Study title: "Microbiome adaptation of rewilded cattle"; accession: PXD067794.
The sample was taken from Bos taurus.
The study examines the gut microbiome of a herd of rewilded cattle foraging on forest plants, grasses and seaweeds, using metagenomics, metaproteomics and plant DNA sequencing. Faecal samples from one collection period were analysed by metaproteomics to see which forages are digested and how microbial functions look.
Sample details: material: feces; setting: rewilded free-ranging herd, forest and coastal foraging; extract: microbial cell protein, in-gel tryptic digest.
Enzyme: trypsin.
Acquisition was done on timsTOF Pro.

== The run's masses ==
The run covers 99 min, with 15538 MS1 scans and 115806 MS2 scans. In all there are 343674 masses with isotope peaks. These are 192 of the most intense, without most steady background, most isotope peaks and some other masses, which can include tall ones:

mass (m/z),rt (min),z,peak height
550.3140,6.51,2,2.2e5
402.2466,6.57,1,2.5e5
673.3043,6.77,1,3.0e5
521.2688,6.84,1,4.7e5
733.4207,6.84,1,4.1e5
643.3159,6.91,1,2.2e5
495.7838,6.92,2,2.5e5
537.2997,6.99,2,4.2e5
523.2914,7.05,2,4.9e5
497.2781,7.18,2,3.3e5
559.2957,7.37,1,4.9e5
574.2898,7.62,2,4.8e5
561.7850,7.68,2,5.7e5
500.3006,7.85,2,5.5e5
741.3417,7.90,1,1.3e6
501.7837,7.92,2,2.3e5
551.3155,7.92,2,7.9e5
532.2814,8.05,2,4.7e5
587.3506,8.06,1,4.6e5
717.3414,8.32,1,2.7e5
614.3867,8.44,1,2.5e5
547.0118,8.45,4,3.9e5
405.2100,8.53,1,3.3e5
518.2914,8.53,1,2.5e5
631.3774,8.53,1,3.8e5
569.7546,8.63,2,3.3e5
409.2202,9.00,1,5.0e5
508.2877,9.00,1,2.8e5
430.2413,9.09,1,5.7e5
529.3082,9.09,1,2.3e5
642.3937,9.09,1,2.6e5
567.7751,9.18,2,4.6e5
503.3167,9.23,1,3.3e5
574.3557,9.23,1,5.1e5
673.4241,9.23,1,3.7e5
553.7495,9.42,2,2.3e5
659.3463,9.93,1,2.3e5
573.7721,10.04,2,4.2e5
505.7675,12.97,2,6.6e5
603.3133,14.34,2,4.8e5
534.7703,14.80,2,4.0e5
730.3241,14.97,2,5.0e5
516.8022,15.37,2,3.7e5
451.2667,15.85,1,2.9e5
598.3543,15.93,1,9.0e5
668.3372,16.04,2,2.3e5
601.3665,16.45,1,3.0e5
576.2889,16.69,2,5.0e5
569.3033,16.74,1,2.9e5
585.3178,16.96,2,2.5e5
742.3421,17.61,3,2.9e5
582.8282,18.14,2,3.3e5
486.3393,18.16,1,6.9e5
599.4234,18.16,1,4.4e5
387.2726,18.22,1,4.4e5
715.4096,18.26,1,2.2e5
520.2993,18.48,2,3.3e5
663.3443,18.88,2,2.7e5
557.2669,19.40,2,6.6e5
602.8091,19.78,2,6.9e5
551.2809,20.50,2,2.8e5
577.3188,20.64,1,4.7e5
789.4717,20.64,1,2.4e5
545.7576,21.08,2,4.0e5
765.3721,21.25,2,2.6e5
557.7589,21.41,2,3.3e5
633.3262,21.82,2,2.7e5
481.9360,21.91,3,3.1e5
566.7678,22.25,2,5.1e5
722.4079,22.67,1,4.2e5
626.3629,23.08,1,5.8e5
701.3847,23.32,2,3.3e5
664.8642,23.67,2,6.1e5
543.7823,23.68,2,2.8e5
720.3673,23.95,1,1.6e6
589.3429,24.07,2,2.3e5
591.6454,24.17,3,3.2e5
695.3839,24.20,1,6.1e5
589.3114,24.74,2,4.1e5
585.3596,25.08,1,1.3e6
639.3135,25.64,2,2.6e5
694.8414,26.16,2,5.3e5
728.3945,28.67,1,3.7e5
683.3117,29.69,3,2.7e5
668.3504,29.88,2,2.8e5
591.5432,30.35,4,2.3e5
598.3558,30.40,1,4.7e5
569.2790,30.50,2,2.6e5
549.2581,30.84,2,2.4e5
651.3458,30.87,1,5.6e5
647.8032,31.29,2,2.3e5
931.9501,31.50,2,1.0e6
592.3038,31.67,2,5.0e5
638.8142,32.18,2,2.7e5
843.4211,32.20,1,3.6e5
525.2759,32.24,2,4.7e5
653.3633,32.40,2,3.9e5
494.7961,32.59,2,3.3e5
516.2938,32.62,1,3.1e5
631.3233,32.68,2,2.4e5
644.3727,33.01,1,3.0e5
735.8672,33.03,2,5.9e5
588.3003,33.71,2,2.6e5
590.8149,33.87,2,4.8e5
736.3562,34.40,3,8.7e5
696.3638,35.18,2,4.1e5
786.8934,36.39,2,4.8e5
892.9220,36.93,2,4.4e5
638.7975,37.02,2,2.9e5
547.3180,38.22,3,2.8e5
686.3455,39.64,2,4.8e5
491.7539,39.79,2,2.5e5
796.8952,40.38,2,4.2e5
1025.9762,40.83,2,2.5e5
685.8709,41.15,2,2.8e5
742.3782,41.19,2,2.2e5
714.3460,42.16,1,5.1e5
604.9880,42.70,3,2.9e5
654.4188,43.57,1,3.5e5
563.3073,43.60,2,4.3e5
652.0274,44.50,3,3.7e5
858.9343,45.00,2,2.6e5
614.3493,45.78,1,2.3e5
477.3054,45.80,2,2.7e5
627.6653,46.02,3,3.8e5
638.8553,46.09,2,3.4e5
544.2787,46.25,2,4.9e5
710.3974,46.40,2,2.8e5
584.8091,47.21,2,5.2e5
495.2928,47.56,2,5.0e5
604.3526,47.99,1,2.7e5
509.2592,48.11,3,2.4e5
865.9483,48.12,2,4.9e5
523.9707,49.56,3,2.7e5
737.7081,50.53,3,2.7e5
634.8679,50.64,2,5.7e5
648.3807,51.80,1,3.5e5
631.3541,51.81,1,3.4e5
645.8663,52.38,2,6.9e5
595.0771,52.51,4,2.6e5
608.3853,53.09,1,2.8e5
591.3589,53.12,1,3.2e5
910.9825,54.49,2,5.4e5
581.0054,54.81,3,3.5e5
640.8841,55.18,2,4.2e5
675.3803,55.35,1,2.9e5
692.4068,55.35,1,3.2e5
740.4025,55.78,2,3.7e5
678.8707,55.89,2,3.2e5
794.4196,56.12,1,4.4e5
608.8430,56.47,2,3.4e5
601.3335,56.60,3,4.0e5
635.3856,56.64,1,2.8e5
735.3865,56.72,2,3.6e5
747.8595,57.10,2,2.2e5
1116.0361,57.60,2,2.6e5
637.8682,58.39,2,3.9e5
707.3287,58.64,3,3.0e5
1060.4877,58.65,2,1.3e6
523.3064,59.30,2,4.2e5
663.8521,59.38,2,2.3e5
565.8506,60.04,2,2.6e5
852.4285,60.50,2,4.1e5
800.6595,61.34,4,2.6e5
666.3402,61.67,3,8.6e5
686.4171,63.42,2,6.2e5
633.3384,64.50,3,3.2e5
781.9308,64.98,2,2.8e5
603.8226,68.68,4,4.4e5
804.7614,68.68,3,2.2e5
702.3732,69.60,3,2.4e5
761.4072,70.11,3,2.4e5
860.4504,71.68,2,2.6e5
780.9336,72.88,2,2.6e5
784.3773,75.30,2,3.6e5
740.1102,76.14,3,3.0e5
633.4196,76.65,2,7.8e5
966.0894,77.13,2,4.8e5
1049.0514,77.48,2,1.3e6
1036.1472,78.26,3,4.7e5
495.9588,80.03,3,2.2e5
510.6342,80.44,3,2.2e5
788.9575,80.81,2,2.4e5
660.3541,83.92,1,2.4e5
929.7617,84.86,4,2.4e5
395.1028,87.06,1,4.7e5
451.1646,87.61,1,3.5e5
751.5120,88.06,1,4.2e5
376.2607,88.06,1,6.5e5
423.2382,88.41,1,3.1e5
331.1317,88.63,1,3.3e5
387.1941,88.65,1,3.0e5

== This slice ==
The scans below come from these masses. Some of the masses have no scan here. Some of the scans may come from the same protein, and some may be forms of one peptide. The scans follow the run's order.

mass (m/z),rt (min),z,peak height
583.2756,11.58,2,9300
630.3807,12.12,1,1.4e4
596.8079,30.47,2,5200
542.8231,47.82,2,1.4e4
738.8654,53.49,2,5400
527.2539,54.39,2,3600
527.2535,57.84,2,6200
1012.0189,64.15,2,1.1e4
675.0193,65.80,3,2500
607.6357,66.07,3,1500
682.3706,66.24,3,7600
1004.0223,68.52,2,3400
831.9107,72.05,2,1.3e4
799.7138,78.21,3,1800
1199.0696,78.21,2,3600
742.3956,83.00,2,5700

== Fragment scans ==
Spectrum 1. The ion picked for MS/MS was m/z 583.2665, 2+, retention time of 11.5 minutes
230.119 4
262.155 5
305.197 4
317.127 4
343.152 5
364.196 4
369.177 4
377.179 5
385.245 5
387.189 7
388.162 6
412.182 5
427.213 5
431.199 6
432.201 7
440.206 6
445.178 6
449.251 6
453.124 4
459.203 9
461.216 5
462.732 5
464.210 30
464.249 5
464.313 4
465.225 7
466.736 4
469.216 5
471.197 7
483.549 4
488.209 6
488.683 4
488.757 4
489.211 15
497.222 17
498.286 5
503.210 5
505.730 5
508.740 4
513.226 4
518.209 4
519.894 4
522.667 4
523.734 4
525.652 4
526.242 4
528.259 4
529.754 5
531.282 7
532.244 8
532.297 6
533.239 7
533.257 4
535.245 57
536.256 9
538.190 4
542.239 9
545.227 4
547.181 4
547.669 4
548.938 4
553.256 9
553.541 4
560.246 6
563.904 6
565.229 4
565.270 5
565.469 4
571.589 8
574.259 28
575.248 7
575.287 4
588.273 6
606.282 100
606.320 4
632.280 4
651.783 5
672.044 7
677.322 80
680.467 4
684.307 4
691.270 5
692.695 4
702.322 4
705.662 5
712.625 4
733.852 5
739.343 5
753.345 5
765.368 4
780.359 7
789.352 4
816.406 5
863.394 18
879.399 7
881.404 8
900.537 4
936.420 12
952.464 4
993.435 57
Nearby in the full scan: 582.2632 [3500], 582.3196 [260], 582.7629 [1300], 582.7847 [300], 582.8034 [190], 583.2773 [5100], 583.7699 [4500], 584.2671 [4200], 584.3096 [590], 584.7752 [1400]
Matched peaks: {"262.16": "y2 +SR", "377.18": "y3 +D", "464.21": "y4 +S", "535.25": "y5 +A", "606.28": "y6 +A", "677.32": "y7 +A", "879.40": "y8 +W(+15.99)", "440.21": "y8++", "936.42": "y9 +G", "993.44": "y10 +G", "497.22": "y10++", "489.21": "b5", "560.25": "b6 +A", "702.32": "b8 +AA", "789.35": "b9 +S", "588.27": "y6-H2O", "431.20": "y8-H2O++", "488.21": "y10-H2O++", "523.73": "y11-H2O++", "471.20": "b5-H2O", "542.24": "b6-H2O", "684.31": "b8-H2O", "461.22": "a5", "574.26": "prec-H2O++", "317.13": "internal-GGW(+15.99)", "388.16": "internal-AGGW(+15.99)"}
Proposed peptides: {"TAGGW(+15.99)AAASDSR": "70%"}

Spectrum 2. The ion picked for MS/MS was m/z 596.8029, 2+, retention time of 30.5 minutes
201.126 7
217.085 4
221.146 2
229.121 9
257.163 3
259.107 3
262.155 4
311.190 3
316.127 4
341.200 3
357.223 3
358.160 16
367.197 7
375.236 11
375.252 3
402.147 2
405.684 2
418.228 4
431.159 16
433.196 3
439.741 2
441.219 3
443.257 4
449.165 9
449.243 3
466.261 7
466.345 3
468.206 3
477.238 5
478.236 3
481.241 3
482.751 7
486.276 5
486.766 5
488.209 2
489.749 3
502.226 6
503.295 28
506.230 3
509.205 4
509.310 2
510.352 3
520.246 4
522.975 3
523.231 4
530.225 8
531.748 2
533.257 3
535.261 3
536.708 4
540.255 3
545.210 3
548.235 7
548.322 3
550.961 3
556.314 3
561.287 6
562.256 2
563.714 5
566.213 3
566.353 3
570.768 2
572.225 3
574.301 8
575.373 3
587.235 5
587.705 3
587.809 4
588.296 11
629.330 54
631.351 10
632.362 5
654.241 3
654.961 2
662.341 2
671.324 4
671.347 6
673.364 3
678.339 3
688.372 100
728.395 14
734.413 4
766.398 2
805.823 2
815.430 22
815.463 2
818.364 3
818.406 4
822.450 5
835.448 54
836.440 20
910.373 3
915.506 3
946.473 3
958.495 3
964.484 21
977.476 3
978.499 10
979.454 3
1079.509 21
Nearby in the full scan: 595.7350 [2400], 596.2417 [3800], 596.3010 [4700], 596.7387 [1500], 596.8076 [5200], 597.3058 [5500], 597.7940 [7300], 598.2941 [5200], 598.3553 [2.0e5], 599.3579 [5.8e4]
Matched peaks: {"262.16": "y2 +SR", "375.24": "y3 +L", "503.30": "y4 +Q", "631.35": "y5 +Q", "688.37": "y6 +G", "835.45": "y7 +F", "418.23": "y7++", "964.48": "y8 +E", "482.75": "y8++", "1079.51": "y9 +D", "540.26": "y9++", "229.12": "b2 +LD", "358.16": "b3 +E", "562.26": "b5 +FG", "818.36": "b7 +QQ", "357.22": "y3-H2O", "486.28": "y4-NH3", "671.35": "y6-NH3", "818.41": "y7-NH3", "946.47": "y8-H2O", "531.75": "y9-NH3++", "201.13": "a2", "588.30": "prec-NH3++", "449.17": "internal-DEFG"}
Proposed peptides: {"LDEFGQQLSR": "99%"}

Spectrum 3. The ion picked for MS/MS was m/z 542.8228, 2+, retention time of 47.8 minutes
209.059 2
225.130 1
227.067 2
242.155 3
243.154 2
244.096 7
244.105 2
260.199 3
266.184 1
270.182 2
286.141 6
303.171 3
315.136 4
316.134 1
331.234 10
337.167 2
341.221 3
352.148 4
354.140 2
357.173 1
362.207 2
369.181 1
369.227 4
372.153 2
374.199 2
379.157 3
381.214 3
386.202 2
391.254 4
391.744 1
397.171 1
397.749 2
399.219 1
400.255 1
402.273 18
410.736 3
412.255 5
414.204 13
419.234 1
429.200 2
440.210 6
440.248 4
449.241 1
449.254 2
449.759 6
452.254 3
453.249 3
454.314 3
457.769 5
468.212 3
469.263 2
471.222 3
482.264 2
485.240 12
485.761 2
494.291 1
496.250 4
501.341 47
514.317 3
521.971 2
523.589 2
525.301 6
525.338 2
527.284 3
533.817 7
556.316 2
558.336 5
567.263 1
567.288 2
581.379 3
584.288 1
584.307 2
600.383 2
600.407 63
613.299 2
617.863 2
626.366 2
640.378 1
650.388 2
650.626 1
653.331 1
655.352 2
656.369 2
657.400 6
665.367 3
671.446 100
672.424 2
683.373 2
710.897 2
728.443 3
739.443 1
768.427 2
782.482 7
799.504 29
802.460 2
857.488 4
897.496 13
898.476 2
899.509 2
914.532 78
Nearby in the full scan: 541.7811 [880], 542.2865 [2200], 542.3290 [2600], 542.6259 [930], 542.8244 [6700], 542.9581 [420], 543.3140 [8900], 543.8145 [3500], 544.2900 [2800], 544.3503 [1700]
Matched peaks: {"260.20": "y2 +LK", "331.23": "y3 +A", "402.27": "y4 +A", "501.34": "y5 +V", "600.41": "y6 +V", "671.45": "y7 +A", "799.50": "y8 +Q", "400.26": "y8++", "914.53": "y9 +D", "457.77": "y9++", "514.32": "y10++ +I", "286.14": "b3 +GID", "414.20": "b4 +Q", "485.24": "b5 +A", "584.31": "b6 +V", "683.37": "b7 +V", "782.48": "y8-NH3", "391.74": "y8-NH3++", "897.50": "y9-NH3", "449.25": "y9-NH3++", "397.17": "b4-NH3", "468.21": "b5-NH3", "567.29": "b6-NH3", "665.37": "b7-H2O", "386.20": "a4", "533.82": "prec-H2O++", "244.10": "internal-DQ", "270.18": "internal-AVV", "341.22": "internal-AVVA"}
Proposed peptides: {"GIDQAVVAALK": "99%"}

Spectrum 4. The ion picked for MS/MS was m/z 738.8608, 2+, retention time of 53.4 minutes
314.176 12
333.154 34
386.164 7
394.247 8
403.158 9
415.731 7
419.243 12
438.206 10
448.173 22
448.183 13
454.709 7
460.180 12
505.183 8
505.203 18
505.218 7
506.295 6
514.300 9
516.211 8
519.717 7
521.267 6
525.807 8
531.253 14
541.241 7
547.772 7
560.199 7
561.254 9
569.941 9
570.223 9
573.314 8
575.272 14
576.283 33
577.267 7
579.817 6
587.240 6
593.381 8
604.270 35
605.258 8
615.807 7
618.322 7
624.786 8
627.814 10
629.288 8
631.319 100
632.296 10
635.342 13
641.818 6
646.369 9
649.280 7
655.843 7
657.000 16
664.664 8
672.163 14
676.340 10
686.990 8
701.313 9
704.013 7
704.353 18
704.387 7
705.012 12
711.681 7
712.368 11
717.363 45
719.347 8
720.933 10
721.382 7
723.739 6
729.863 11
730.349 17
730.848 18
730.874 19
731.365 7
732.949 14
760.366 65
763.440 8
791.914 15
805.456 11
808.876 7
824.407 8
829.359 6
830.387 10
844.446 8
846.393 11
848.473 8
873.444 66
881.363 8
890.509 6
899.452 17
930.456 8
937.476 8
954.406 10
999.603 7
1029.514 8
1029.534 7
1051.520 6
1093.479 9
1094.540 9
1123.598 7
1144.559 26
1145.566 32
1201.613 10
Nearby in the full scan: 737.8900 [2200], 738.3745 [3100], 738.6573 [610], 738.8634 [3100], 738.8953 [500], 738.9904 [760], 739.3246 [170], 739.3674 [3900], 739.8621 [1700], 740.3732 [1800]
Matched peaks: {"419.24": "y3 +FPR", "631.32": "y5 +PD", "760.37": "y6 +E", "873.44": "y7 +L", "1029.53": "y9 +GV", "1144.56": "y10 +D", "333.15": "b2 +(+57.02)-FQ", "448.18": "b3 +D", "505.20": "b4 +G", "604.27": "b5 +V", "717.36": "b6 +L", "846.39": "b7 +E", "627.81": "y11-H2O++", "587.24": "b5-NH3", "829.36": "b7-NH3", "729.86": "prec-H2O++", "730.35": "prec-NH3++", "730.85": "prec-NH3++ iso1", "1145.57": "y10 iso1"}
Proposed peptides: {"(+57.02)-FQDGVLEPDFPR": "70%"}

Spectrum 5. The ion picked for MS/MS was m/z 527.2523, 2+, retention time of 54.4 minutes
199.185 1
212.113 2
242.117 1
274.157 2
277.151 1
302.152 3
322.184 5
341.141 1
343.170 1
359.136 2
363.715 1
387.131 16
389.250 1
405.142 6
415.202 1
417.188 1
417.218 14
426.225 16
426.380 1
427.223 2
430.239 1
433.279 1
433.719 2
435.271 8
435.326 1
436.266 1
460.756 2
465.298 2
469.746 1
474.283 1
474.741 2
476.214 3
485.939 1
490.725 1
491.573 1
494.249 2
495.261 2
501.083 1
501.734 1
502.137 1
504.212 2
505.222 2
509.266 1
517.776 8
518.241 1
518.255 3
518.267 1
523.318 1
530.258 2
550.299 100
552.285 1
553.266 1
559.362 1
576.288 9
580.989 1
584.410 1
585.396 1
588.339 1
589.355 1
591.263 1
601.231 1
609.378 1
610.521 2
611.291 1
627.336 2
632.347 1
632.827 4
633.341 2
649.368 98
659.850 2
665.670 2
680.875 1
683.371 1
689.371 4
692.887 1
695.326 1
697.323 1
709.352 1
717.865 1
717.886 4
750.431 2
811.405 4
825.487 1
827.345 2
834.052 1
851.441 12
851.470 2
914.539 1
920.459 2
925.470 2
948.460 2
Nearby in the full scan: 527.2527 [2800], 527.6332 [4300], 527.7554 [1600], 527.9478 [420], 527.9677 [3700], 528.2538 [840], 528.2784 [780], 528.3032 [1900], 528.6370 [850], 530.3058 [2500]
Matched peaks: {"322.18": "y2 +FR", "435.27": "y3 +I", "550.30": "y4 +D", "649.37": "y5 +V", "851.44": "y6 +W(+15.99)", "426.23": "y6++", "469.75": "y7++ +S", "405.14": "b3 +DSW(+15.99)", "504.21": "b4 +V", "632.35": "y5-NH3", "417.22": "y6-H2O++", "920.46": "y7-H2O", "387.13": "b3-H2O", "601.23": "b5-H2O", "476.21": "a4", "518.26": "prec-H2O++", "274.16": "internal-W(+15.99)V-CO", "302.15": "internal-W(+15.99)V", "530.26": "internal-W(+15.99)VDI"}
Proposed peptides: {"DSW(+15.99)VDIFR": "90%"}

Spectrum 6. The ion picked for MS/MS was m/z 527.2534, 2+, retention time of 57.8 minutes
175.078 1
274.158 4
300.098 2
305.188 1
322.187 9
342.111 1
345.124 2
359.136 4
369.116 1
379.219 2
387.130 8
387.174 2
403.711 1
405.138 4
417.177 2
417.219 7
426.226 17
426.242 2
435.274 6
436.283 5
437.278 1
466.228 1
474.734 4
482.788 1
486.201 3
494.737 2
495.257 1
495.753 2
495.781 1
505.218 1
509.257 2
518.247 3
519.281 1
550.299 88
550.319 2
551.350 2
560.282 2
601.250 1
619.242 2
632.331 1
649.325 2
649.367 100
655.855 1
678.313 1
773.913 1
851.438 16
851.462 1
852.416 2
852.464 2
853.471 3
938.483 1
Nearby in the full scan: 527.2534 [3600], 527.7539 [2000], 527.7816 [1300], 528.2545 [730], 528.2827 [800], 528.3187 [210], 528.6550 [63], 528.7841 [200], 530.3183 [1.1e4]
The same precursor as scan 5, but 3 min later. The peaks in common include scan 5's b3, y2, y3, y4, y5, y6 and y6++.
Matched peaks: {"322.19": "y2 +FR", "435.27": "y3 +I", "550.30": "y4 +D", "649.37": "y5 +V", "851.44": "y6 +W(+15.99)", "426.23": "y6++", "938.48": "y7 +S", "405.14": "b3 +DSW(+15.99)", "619.24": "b5 +VD", "632.33": "y5-NH3", "417.22": "y6-H2O++", "387.13": "b3-H2O", "486.20": "b4-H2O", "518.25": "prec-H2O++", "417.18": "internal-W(+15.99)VD"}
Proposed peptides: {"DSW(+15.99)VDIFR": "90%"}

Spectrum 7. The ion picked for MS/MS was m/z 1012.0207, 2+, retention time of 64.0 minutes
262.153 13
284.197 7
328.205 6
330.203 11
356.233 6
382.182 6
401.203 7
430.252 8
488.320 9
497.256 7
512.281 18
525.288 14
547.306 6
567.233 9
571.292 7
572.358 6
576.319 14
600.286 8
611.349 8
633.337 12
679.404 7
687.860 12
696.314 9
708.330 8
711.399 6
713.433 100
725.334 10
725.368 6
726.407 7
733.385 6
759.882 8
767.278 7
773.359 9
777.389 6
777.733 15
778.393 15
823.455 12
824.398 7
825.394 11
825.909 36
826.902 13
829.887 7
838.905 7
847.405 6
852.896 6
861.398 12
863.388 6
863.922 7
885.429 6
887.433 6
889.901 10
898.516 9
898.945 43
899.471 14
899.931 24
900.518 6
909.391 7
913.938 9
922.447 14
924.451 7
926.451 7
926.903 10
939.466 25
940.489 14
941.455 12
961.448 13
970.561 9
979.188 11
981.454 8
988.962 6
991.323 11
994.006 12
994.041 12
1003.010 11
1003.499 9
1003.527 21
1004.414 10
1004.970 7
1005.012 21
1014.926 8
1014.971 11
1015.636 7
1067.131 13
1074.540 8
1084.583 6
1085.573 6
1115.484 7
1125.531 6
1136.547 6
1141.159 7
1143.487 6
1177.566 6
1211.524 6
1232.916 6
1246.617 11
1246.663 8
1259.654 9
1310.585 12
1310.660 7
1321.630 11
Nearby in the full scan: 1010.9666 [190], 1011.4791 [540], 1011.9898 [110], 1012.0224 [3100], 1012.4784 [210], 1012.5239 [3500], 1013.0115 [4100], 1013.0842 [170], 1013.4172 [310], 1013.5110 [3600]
Matched peaks: {"262.15": "y2 +SR", "488.32": "y4 +LI", "713.43": "y6 +PQ", "898.52": "y8 +GQ", "1246.66": "y12", "825.39": "y16++", "898.95": "y17++ +F", "576.32": "b4", "633.34": "b5 +G", "777.39": "b7 +GS", "1125.53": "b11", "356.23": "b3-H2O", "922.45": "b8-H2O", "1003.01": "prec-H2O++", "1003.50": "prec-NH3++"}
Proposed peptides: {"LLFW(+15.99)GGSYGGAGQPQLISR": "90%"}

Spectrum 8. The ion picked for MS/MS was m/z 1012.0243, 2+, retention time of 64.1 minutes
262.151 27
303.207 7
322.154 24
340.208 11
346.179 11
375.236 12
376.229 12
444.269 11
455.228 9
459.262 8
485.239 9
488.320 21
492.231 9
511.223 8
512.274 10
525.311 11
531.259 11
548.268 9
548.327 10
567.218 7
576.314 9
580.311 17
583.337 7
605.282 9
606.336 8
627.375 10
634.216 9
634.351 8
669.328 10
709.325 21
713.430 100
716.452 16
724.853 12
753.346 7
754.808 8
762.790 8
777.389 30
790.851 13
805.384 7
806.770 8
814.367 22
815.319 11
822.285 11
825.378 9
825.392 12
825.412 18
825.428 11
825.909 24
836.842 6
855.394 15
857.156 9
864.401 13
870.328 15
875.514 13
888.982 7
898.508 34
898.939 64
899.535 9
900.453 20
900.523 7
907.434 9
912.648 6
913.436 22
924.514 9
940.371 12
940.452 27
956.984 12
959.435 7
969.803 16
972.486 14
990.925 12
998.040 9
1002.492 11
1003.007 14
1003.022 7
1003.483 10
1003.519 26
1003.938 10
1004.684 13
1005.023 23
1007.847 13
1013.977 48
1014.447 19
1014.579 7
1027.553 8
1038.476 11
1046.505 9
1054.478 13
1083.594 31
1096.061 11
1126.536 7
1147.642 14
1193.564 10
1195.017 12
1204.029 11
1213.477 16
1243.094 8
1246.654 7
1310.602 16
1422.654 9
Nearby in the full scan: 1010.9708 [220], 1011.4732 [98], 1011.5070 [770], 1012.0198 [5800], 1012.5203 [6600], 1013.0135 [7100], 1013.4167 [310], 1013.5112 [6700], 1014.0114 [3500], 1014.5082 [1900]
The same precursor as scan 7 and at about the same time. The peaks in common include scan 7's b7, y2, y4, y6, y8, y12, y16++ and y17++.
Matched peaks: {"262.15": "y2 +SR", "375.24": "y3 +I", "488.32": "y4 +L", "713.43": "y6 +PQ", "898.51": "y8 +GQ", "1083.59": "y11 +GGA", "1246.65": "y12 +Y", "825.41": "y16++", "898.94": "y17++ +F", "576.31": "b4", "777.39": "b7 +GGS", "940.45": "b8 +Y", "1310.60": "b13", "548.33": "a4", "1003.02": "prec-H2O++", "1003.52": "prec-NH3++", "825.91": "y16++ iso1"}
Proposed peptides: {"LLFW(+15.99)GGSYGGAGQPQLISR": "85%"}

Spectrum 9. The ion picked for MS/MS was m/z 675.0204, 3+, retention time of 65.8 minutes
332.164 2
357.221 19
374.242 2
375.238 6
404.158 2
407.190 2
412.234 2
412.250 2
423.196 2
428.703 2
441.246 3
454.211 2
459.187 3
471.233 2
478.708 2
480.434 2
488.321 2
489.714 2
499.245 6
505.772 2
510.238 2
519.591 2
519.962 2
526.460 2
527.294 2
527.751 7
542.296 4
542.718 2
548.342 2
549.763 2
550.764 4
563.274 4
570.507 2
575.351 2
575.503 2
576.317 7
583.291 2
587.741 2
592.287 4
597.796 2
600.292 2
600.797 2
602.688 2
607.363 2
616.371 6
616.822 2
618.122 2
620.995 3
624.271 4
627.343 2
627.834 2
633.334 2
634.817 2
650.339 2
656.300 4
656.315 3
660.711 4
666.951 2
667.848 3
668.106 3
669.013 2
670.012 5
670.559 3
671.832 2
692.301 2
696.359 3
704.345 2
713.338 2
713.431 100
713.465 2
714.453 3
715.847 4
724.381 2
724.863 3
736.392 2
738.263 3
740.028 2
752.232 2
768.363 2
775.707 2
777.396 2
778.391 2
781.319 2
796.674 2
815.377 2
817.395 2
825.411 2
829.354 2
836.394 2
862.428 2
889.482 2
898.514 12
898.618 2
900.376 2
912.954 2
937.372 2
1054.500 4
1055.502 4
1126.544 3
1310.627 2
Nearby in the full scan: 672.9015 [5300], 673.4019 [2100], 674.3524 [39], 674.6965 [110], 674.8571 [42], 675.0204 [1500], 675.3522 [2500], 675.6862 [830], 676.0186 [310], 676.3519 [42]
Same neutral mass as scan 8, at another charge, but 2 min later. The peaks in common include scan 8's b4, b7, b13, y3, y4, y6, y8 and y16++.
Matched peaks: {"375.24": "y3 +ISR", "488.32": "y4 +L", "616.37": "y5 +Q", "713.43": "y6 +P", "357.22": "y6++", "898.51": "y8 +GQ", "542.30": "y11++ +GGA", "724.38": "y15++", "825.41": "y16++ +W(+15.99)", "374.24": "b3 +LLF", "576.32": "b4 +W(+15.99)", "633.33": "b5 +G", "777.40": "b7 +GS", "1054.50": "b10 +YGG", "1310.63": "b13 +AGQ", "412.25": "y7-H2O++", "441.25": "y8-NH3++", "715.85": "y15-NH3++", "669.01": "prec-H2O+++", "404.16": "internal-W(+15.99)GGS", "1055.50": "b10 iso1"}
Proposed peptides: {"LLFW(+15.99)GGSYGGAGQPQLISR": "90%"}

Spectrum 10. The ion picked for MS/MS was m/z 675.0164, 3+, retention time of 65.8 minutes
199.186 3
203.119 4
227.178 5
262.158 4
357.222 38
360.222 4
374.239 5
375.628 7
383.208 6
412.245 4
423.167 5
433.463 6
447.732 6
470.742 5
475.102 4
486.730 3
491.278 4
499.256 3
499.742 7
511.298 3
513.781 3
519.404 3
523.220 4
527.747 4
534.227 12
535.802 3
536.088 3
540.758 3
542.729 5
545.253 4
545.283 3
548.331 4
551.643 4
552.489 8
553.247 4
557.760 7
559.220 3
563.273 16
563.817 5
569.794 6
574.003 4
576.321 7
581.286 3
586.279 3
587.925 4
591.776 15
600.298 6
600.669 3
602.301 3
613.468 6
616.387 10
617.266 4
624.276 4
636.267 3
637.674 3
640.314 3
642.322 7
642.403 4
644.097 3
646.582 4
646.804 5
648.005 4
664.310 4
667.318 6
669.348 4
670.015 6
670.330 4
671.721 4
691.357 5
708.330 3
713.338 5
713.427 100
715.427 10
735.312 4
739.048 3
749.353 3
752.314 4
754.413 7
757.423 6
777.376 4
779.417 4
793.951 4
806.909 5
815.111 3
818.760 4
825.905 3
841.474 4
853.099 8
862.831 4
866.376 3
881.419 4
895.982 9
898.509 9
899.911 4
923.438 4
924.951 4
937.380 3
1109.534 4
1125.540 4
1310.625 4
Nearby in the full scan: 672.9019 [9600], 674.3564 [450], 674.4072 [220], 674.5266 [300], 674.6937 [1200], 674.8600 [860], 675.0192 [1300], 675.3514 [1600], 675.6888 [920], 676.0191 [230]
Matched peaks: {"616.39": "y5", "713.43": "y6 +P", "357.22": "y6++", "841.47": "y7 +Q", "898.51": "y8 +G", "513.78": "y10++ +GA", "227.18": "b2 +LL", "374.24": "b3 +F", "576.32": "b4 +W(+15.99)", "1125.54": "b11", "1310.63": "b13 +GQ", "412.25": "y7-H2O++", "669.35": "prec-NH3+++"}
Proposed peptides: {"LLFW(+15.99)GGSYGGAGQPQLISR": "40%"}

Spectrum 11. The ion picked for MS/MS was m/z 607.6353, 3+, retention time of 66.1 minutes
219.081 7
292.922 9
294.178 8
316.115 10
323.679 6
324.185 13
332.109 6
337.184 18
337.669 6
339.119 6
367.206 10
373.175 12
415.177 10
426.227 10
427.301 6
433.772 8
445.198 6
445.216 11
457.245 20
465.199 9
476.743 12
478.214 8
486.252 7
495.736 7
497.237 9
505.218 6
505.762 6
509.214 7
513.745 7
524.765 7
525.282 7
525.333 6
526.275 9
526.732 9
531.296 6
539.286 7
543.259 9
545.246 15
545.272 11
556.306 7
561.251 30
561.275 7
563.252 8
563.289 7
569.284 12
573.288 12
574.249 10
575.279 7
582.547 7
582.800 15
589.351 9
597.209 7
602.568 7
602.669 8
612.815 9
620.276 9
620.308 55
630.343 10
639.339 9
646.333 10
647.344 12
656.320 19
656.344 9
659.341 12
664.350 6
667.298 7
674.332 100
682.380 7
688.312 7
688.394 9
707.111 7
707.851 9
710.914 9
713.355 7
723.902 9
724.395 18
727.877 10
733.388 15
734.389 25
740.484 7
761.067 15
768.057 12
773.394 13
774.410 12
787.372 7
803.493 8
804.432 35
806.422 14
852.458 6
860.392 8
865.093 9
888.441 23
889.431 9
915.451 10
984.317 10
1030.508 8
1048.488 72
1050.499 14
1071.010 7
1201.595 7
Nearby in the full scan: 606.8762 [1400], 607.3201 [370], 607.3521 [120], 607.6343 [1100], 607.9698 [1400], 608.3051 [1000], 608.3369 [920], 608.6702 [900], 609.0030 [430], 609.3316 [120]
Matched peaks: {"294.18": "y2 +FK", "457.25": "y3 +Y", "620.31": "y4 +Y", "733.39": "y5 +I", "367.21": "y5++", "804.43": "y6 +A", "1048.49": "y8 +DE", "561.25": "b5", "674.33": "b6 +I", "337.67": "b6++", "773.39": "b7 +V", "888.44": "b8 +D", "1201.60": "b11 +EAI", "915.45": "y7-H2O", "1030.51": "y8-H2O", "787.37": "y13-H2O++", "656.32": "b6-H2O", "316.12": "internal-DEA", "332.11": "internal-DTD"}
Proposed peptides: {"TKDTDIVDEAIYYFK": "99%"}

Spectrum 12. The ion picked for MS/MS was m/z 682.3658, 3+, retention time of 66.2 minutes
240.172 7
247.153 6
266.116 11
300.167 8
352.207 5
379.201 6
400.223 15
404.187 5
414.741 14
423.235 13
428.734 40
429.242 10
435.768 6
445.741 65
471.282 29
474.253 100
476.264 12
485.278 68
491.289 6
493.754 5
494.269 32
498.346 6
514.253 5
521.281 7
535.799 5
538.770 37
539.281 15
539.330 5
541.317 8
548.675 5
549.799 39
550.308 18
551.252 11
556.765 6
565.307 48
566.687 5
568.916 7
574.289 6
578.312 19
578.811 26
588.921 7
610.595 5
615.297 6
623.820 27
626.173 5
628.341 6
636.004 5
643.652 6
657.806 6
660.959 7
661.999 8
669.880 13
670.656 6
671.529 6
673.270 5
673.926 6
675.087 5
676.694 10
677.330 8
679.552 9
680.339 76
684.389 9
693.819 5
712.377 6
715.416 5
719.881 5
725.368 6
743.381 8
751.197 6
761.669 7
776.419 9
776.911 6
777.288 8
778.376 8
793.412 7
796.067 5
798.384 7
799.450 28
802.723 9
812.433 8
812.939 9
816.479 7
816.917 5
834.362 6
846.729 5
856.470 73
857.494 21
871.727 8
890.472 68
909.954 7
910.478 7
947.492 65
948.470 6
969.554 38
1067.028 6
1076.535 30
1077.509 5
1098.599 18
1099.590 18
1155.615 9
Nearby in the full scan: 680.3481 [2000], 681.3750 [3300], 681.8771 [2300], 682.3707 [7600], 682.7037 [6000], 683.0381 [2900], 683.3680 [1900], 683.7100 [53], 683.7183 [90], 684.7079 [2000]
Matched peaks: {"423.24": "y3 +FTR", "494.27": "y4 +A", "565.31": "y5 +A", "680.34": "y6 +D", "793.41": "y7 +I", "890.47": "y8 +P", "445.74": "y8++", "947.49": "y9 +G", "474.25": "y9++", "1076.54": "y10 +E", "538.77": "y10++", "623.82": "y12++ +GI", "909.95": "y16++", "799.45": "b6", "400.22": "b6++", "856.47": "b7 +G", "428.73": "b7++", "969.55": "b8 +I", "485.28": "b8++", "1098.60": "b9 +E", "549.80": "b9++", "1155.62": "b10 +G", "578.31": "b10++", "776.42": "b14++", "476.26": "y4-H2O", "676.69": "prec-NH3+++", "578.81": "b10++ iso1"}
Proposed peptides: {"LIRDVW(+15.99)GIEGPIDAAFTR": "70%"}

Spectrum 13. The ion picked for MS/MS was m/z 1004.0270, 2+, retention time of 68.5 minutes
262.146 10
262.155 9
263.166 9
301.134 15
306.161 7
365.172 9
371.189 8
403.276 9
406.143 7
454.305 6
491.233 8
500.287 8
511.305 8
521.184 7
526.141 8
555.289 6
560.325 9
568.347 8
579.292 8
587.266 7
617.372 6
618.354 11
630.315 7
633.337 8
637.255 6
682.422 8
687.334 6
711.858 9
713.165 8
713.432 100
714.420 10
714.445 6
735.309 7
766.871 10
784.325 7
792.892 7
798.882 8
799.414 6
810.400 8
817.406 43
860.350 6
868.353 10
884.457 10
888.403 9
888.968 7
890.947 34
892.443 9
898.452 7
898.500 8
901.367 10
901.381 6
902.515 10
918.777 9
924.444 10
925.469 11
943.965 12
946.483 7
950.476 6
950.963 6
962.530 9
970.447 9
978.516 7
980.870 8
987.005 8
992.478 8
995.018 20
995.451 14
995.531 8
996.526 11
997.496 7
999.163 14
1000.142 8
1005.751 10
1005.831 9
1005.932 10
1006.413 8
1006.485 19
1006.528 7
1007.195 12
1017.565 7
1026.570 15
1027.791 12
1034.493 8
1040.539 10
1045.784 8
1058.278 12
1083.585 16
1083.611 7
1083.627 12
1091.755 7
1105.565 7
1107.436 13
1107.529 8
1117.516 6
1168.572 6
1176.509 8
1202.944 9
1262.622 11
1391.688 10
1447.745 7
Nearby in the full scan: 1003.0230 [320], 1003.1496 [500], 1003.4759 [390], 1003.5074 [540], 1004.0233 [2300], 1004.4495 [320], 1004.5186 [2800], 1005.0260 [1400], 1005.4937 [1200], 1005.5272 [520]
Compared with scan 7, this peptide measures about 15.99 Da lighter. The peaks in common include scan 7's y2, y6 and y8. Shifted by that mass, divided by the ion's charge: that scan's b4 to 560.33, y16++ to 817.41, y17++ to 890.95.
Matched peaks: {"262.16": "y2 +SR", "713.43": "y6", "898.50": "y8 +GQ", "1026.57": "y10 +GA", "1083.59": "y11 +G", "1447.75": "y15", "817.41": "y16++ +W", "890.95": "y17++ +F", "560.33": "b4", "924.44": "b8", "1391.69": "b14", "687.33": "y14-NH3++", "995.02": "prec-H2O++", "995.53": "prec-NH3++"}
Proposed peptides: {"LLFWGGSYGGAGQPQLISR": "99%"}

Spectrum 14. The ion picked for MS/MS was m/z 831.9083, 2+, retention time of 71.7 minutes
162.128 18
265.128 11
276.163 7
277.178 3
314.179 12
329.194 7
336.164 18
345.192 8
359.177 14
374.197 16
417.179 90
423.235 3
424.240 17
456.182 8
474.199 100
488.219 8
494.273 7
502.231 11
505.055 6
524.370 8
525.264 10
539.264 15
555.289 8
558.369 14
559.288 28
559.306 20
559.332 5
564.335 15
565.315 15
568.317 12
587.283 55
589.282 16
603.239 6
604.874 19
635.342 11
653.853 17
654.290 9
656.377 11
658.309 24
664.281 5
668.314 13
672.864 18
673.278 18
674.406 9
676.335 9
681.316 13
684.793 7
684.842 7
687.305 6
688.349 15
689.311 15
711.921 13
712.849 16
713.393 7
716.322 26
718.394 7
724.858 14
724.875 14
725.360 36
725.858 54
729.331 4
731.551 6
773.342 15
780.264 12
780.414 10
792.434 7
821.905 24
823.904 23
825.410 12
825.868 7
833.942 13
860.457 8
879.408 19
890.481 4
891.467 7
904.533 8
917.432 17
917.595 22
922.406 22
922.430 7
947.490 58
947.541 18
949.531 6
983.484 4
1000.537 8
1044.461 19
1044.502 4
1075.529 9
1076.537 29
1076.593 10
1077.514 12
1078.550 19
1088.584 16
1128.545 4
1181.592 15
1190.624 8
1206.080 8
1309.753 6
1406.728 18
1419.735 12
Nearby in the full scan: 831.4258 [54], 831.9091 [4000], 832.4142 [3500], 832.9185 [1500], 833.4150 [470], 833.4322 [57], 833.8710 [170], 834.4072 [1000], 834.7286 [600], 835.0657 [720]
Matched peaks: {"276.16": "y2 +TR", "423.24": "y3 +F", "494.27": "y4 +A", "565.32": "y5 +A", "890.48": "y8 +PID", "947.49": "y9 +G", "1076.54": "y10 +E", "724.86": "y13++ +W(+15.99)GI", "417.18": "b3 +DVW(+15.99)", "474.20": "b4 +G", "587.28": "b5 +I", "716.32": "b6 +E", "773.34": "b7 +G", "983.48": "b9 +PI", "456.18": "b4-H2O", "559.29": "a5", "502.23": "internal-W(+15.99)GIE"}
Proposed peptides: {"DVW(+15.99)GIEGPIDAAFTR": "90%"}

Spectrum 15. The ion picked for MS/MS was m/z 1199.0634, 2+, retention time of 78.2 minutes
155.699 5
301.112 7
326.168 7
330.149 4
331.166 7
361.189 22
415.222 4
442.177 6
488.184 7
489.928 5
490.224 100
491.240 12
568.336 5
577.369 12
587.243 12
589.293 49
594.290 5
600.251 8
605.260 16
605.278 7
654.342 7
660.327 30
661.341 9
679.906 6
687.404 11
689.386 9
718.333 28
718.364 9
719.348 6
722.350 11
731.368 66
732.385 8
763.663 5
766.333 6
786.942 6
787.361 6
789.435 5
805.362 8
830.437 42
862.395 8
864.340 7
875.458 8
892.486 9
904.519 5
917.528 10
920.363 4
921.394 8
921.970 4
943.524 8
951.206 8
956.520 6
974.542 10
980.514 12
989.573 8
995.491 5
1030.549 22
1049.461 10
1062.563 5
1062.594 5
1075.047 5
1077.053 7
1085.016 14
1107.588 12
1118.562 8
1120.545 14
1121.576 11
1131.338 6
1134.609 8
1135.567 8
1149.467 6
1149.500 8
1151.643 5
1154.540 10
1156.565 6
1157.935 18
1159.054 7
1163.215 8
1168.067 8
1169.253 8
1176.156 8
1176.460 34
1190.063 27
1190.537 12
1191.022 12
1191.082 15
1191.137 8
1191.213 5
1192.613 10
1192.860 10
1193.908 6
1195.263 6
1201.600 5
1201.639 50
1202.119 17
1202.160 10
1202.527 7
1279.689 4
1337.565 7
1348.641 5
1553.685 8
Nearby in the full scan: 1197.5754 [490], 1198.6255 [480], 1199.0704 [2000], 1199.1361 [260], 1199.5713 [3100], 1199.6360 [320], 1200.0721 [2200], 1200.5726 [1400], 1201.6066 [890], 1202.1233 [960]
Matched peaks: {"361.19": "y3 +EGR", "490.22": "y4 +E", "589.29": "y5 +V", "660.33": "y6 +A", "731.37": "y7 +A", "830.44": "y8 +V", "943.52": "y9 +I", "1030.55": "y10 +S", "605.26": "b6", "718.33": "b7 +L", "805.36": "b8 +S", "1149.47": "b11 +DDN", "488.18": "b5-H2O", "587.24": "b6-H2O", "654.34": "b7-CH4SO", "787.36": "b8-H2O", "1190.06": "prec-H2O++", "1190.54": "prec-NH3++"}
Proposed peptides: {"SAAEM(+15.99)VLSDDNFASIVAAVEEGR": "99%"}

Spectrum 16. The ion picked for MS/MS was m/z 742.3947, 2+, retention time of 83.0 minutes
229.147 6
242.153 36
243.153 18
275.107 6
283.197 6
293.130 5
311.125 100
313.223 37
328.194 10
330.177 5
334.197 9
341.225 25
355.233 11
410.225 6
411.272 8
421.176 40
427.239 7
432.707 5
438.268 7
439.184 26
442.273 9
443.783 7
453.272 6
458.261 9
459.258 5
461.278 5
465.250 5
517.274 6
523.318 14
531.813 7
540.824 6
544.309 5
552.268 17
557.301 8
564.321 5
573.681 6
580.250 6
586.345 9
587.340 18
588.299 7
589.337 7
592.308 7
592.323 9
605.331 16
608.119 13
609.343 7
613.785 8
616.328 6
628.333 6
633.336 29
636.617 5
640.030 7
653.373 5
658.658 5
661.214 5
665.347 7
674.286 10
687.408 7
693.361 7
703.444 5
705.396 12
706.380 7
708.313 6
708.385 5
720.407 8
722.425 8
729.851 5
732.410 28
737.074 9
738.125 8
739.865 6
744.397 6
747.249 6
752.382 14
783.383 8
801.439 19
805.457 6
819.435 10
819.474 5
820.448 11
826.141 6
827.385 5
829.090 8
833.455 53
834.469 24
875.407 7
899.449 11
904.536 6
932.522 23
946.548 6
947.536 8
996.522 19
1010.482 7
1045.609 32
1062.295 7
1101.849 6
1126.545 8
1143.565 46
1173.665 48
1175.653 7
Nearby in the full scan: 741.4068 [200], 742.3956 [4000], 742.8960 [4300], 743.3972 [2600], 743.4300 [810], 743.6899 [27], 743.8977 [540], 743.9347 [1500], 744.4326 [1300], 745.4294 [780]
Matched peaks: {"311.13": "y2 +YE", "439.18": "y3 +Q", "552.27": "y4 +L", "665.35": "y5 +L", "752.38": "y6 +S", "899.45": "y7 +F", "1143.57": "y9 +PF", "242.15": "b3 +LGA", "341.23": "b4 +V", "438.27": "b5 +P", "732.41": "b7 +FF", "819.44": "b8 +S", "932.52": "b9 +L", "1045.61": "b10 +L", "1173.67": "b11 +Q", "421.18": "y3-H2O", "1126.55": "y9-NH3", "801.44": "b8-H2O", "313.22": "a4", "355.23": "internal-LLQ", "461.28": "internal-FSLL", "705.40": "internal-PFFSLL"}
Proposed peptides: {"LGAVPFFSLLQYE": "99%"}

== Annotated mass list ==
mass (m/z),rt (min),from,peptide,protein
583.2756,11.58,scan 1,TAGGW(+15.99)AAASDSR (uncertain),"GGT1, if the peptide is right"
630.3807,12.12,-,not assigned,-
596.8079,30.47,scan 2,LDEFGQQLSR,ATP2A3
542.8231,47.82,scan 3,GIDQAVVAALK,GGT1
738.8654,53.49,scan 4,(+57.02)-FQDGVLEPDFPR (uncertain),"VTN, if the peptide is right"
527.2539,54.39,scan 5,DSW(+15.99)VDIFR,VTN
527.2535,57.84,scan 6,DSW(+15.99)VDIFR,VTN
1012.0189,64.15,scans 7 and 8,LLFW(+15.99)GGSYGGAGQPQLISR,VTN
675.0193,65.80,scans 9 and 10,LLFW(+15.99)GGSYGGAGQPQLISR,VTN
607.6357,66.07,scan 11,TKDTDIVDEAIYYFK,ARPC3
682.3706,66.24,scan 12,LIRDVW(+15.99)GIEGPIDAAFTR (uncertain),"VTN, if the peptide is right"
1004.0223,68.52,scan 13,LLFWGGSYGGAGQPQLISR,VTN
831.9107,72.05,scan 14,DVW(+15.99)GIEGPIDAAFTR,VTN
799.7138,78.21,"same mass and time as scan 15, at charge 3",SAAEM(+15.99)VLSDDNFASIVAAVEEGR,ATP2A3
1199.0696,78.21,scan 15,SAAEM(+15.99)VLSDDNFASIVAAVEEGR,ATP2A3
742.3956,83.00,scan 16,LGAVPFFSLLQYE,APRT

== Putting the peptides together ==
- Scans 2 and 15: 2 peptides of Calcium-transporting ATPase (ATP2A3, A0A3Q1MTP9). These scans cover residues 253-262 and 729-751 of its 1044 residues.
- Scans 5, 6, 7, 8, 9, 13 and 14: 3 peptides of Vitronectin (VTN, Q3ZBS7). These scans cover residues 194-208 and 307-333 of its 476 residues. Scans 4, 10 and 12 may belong here too.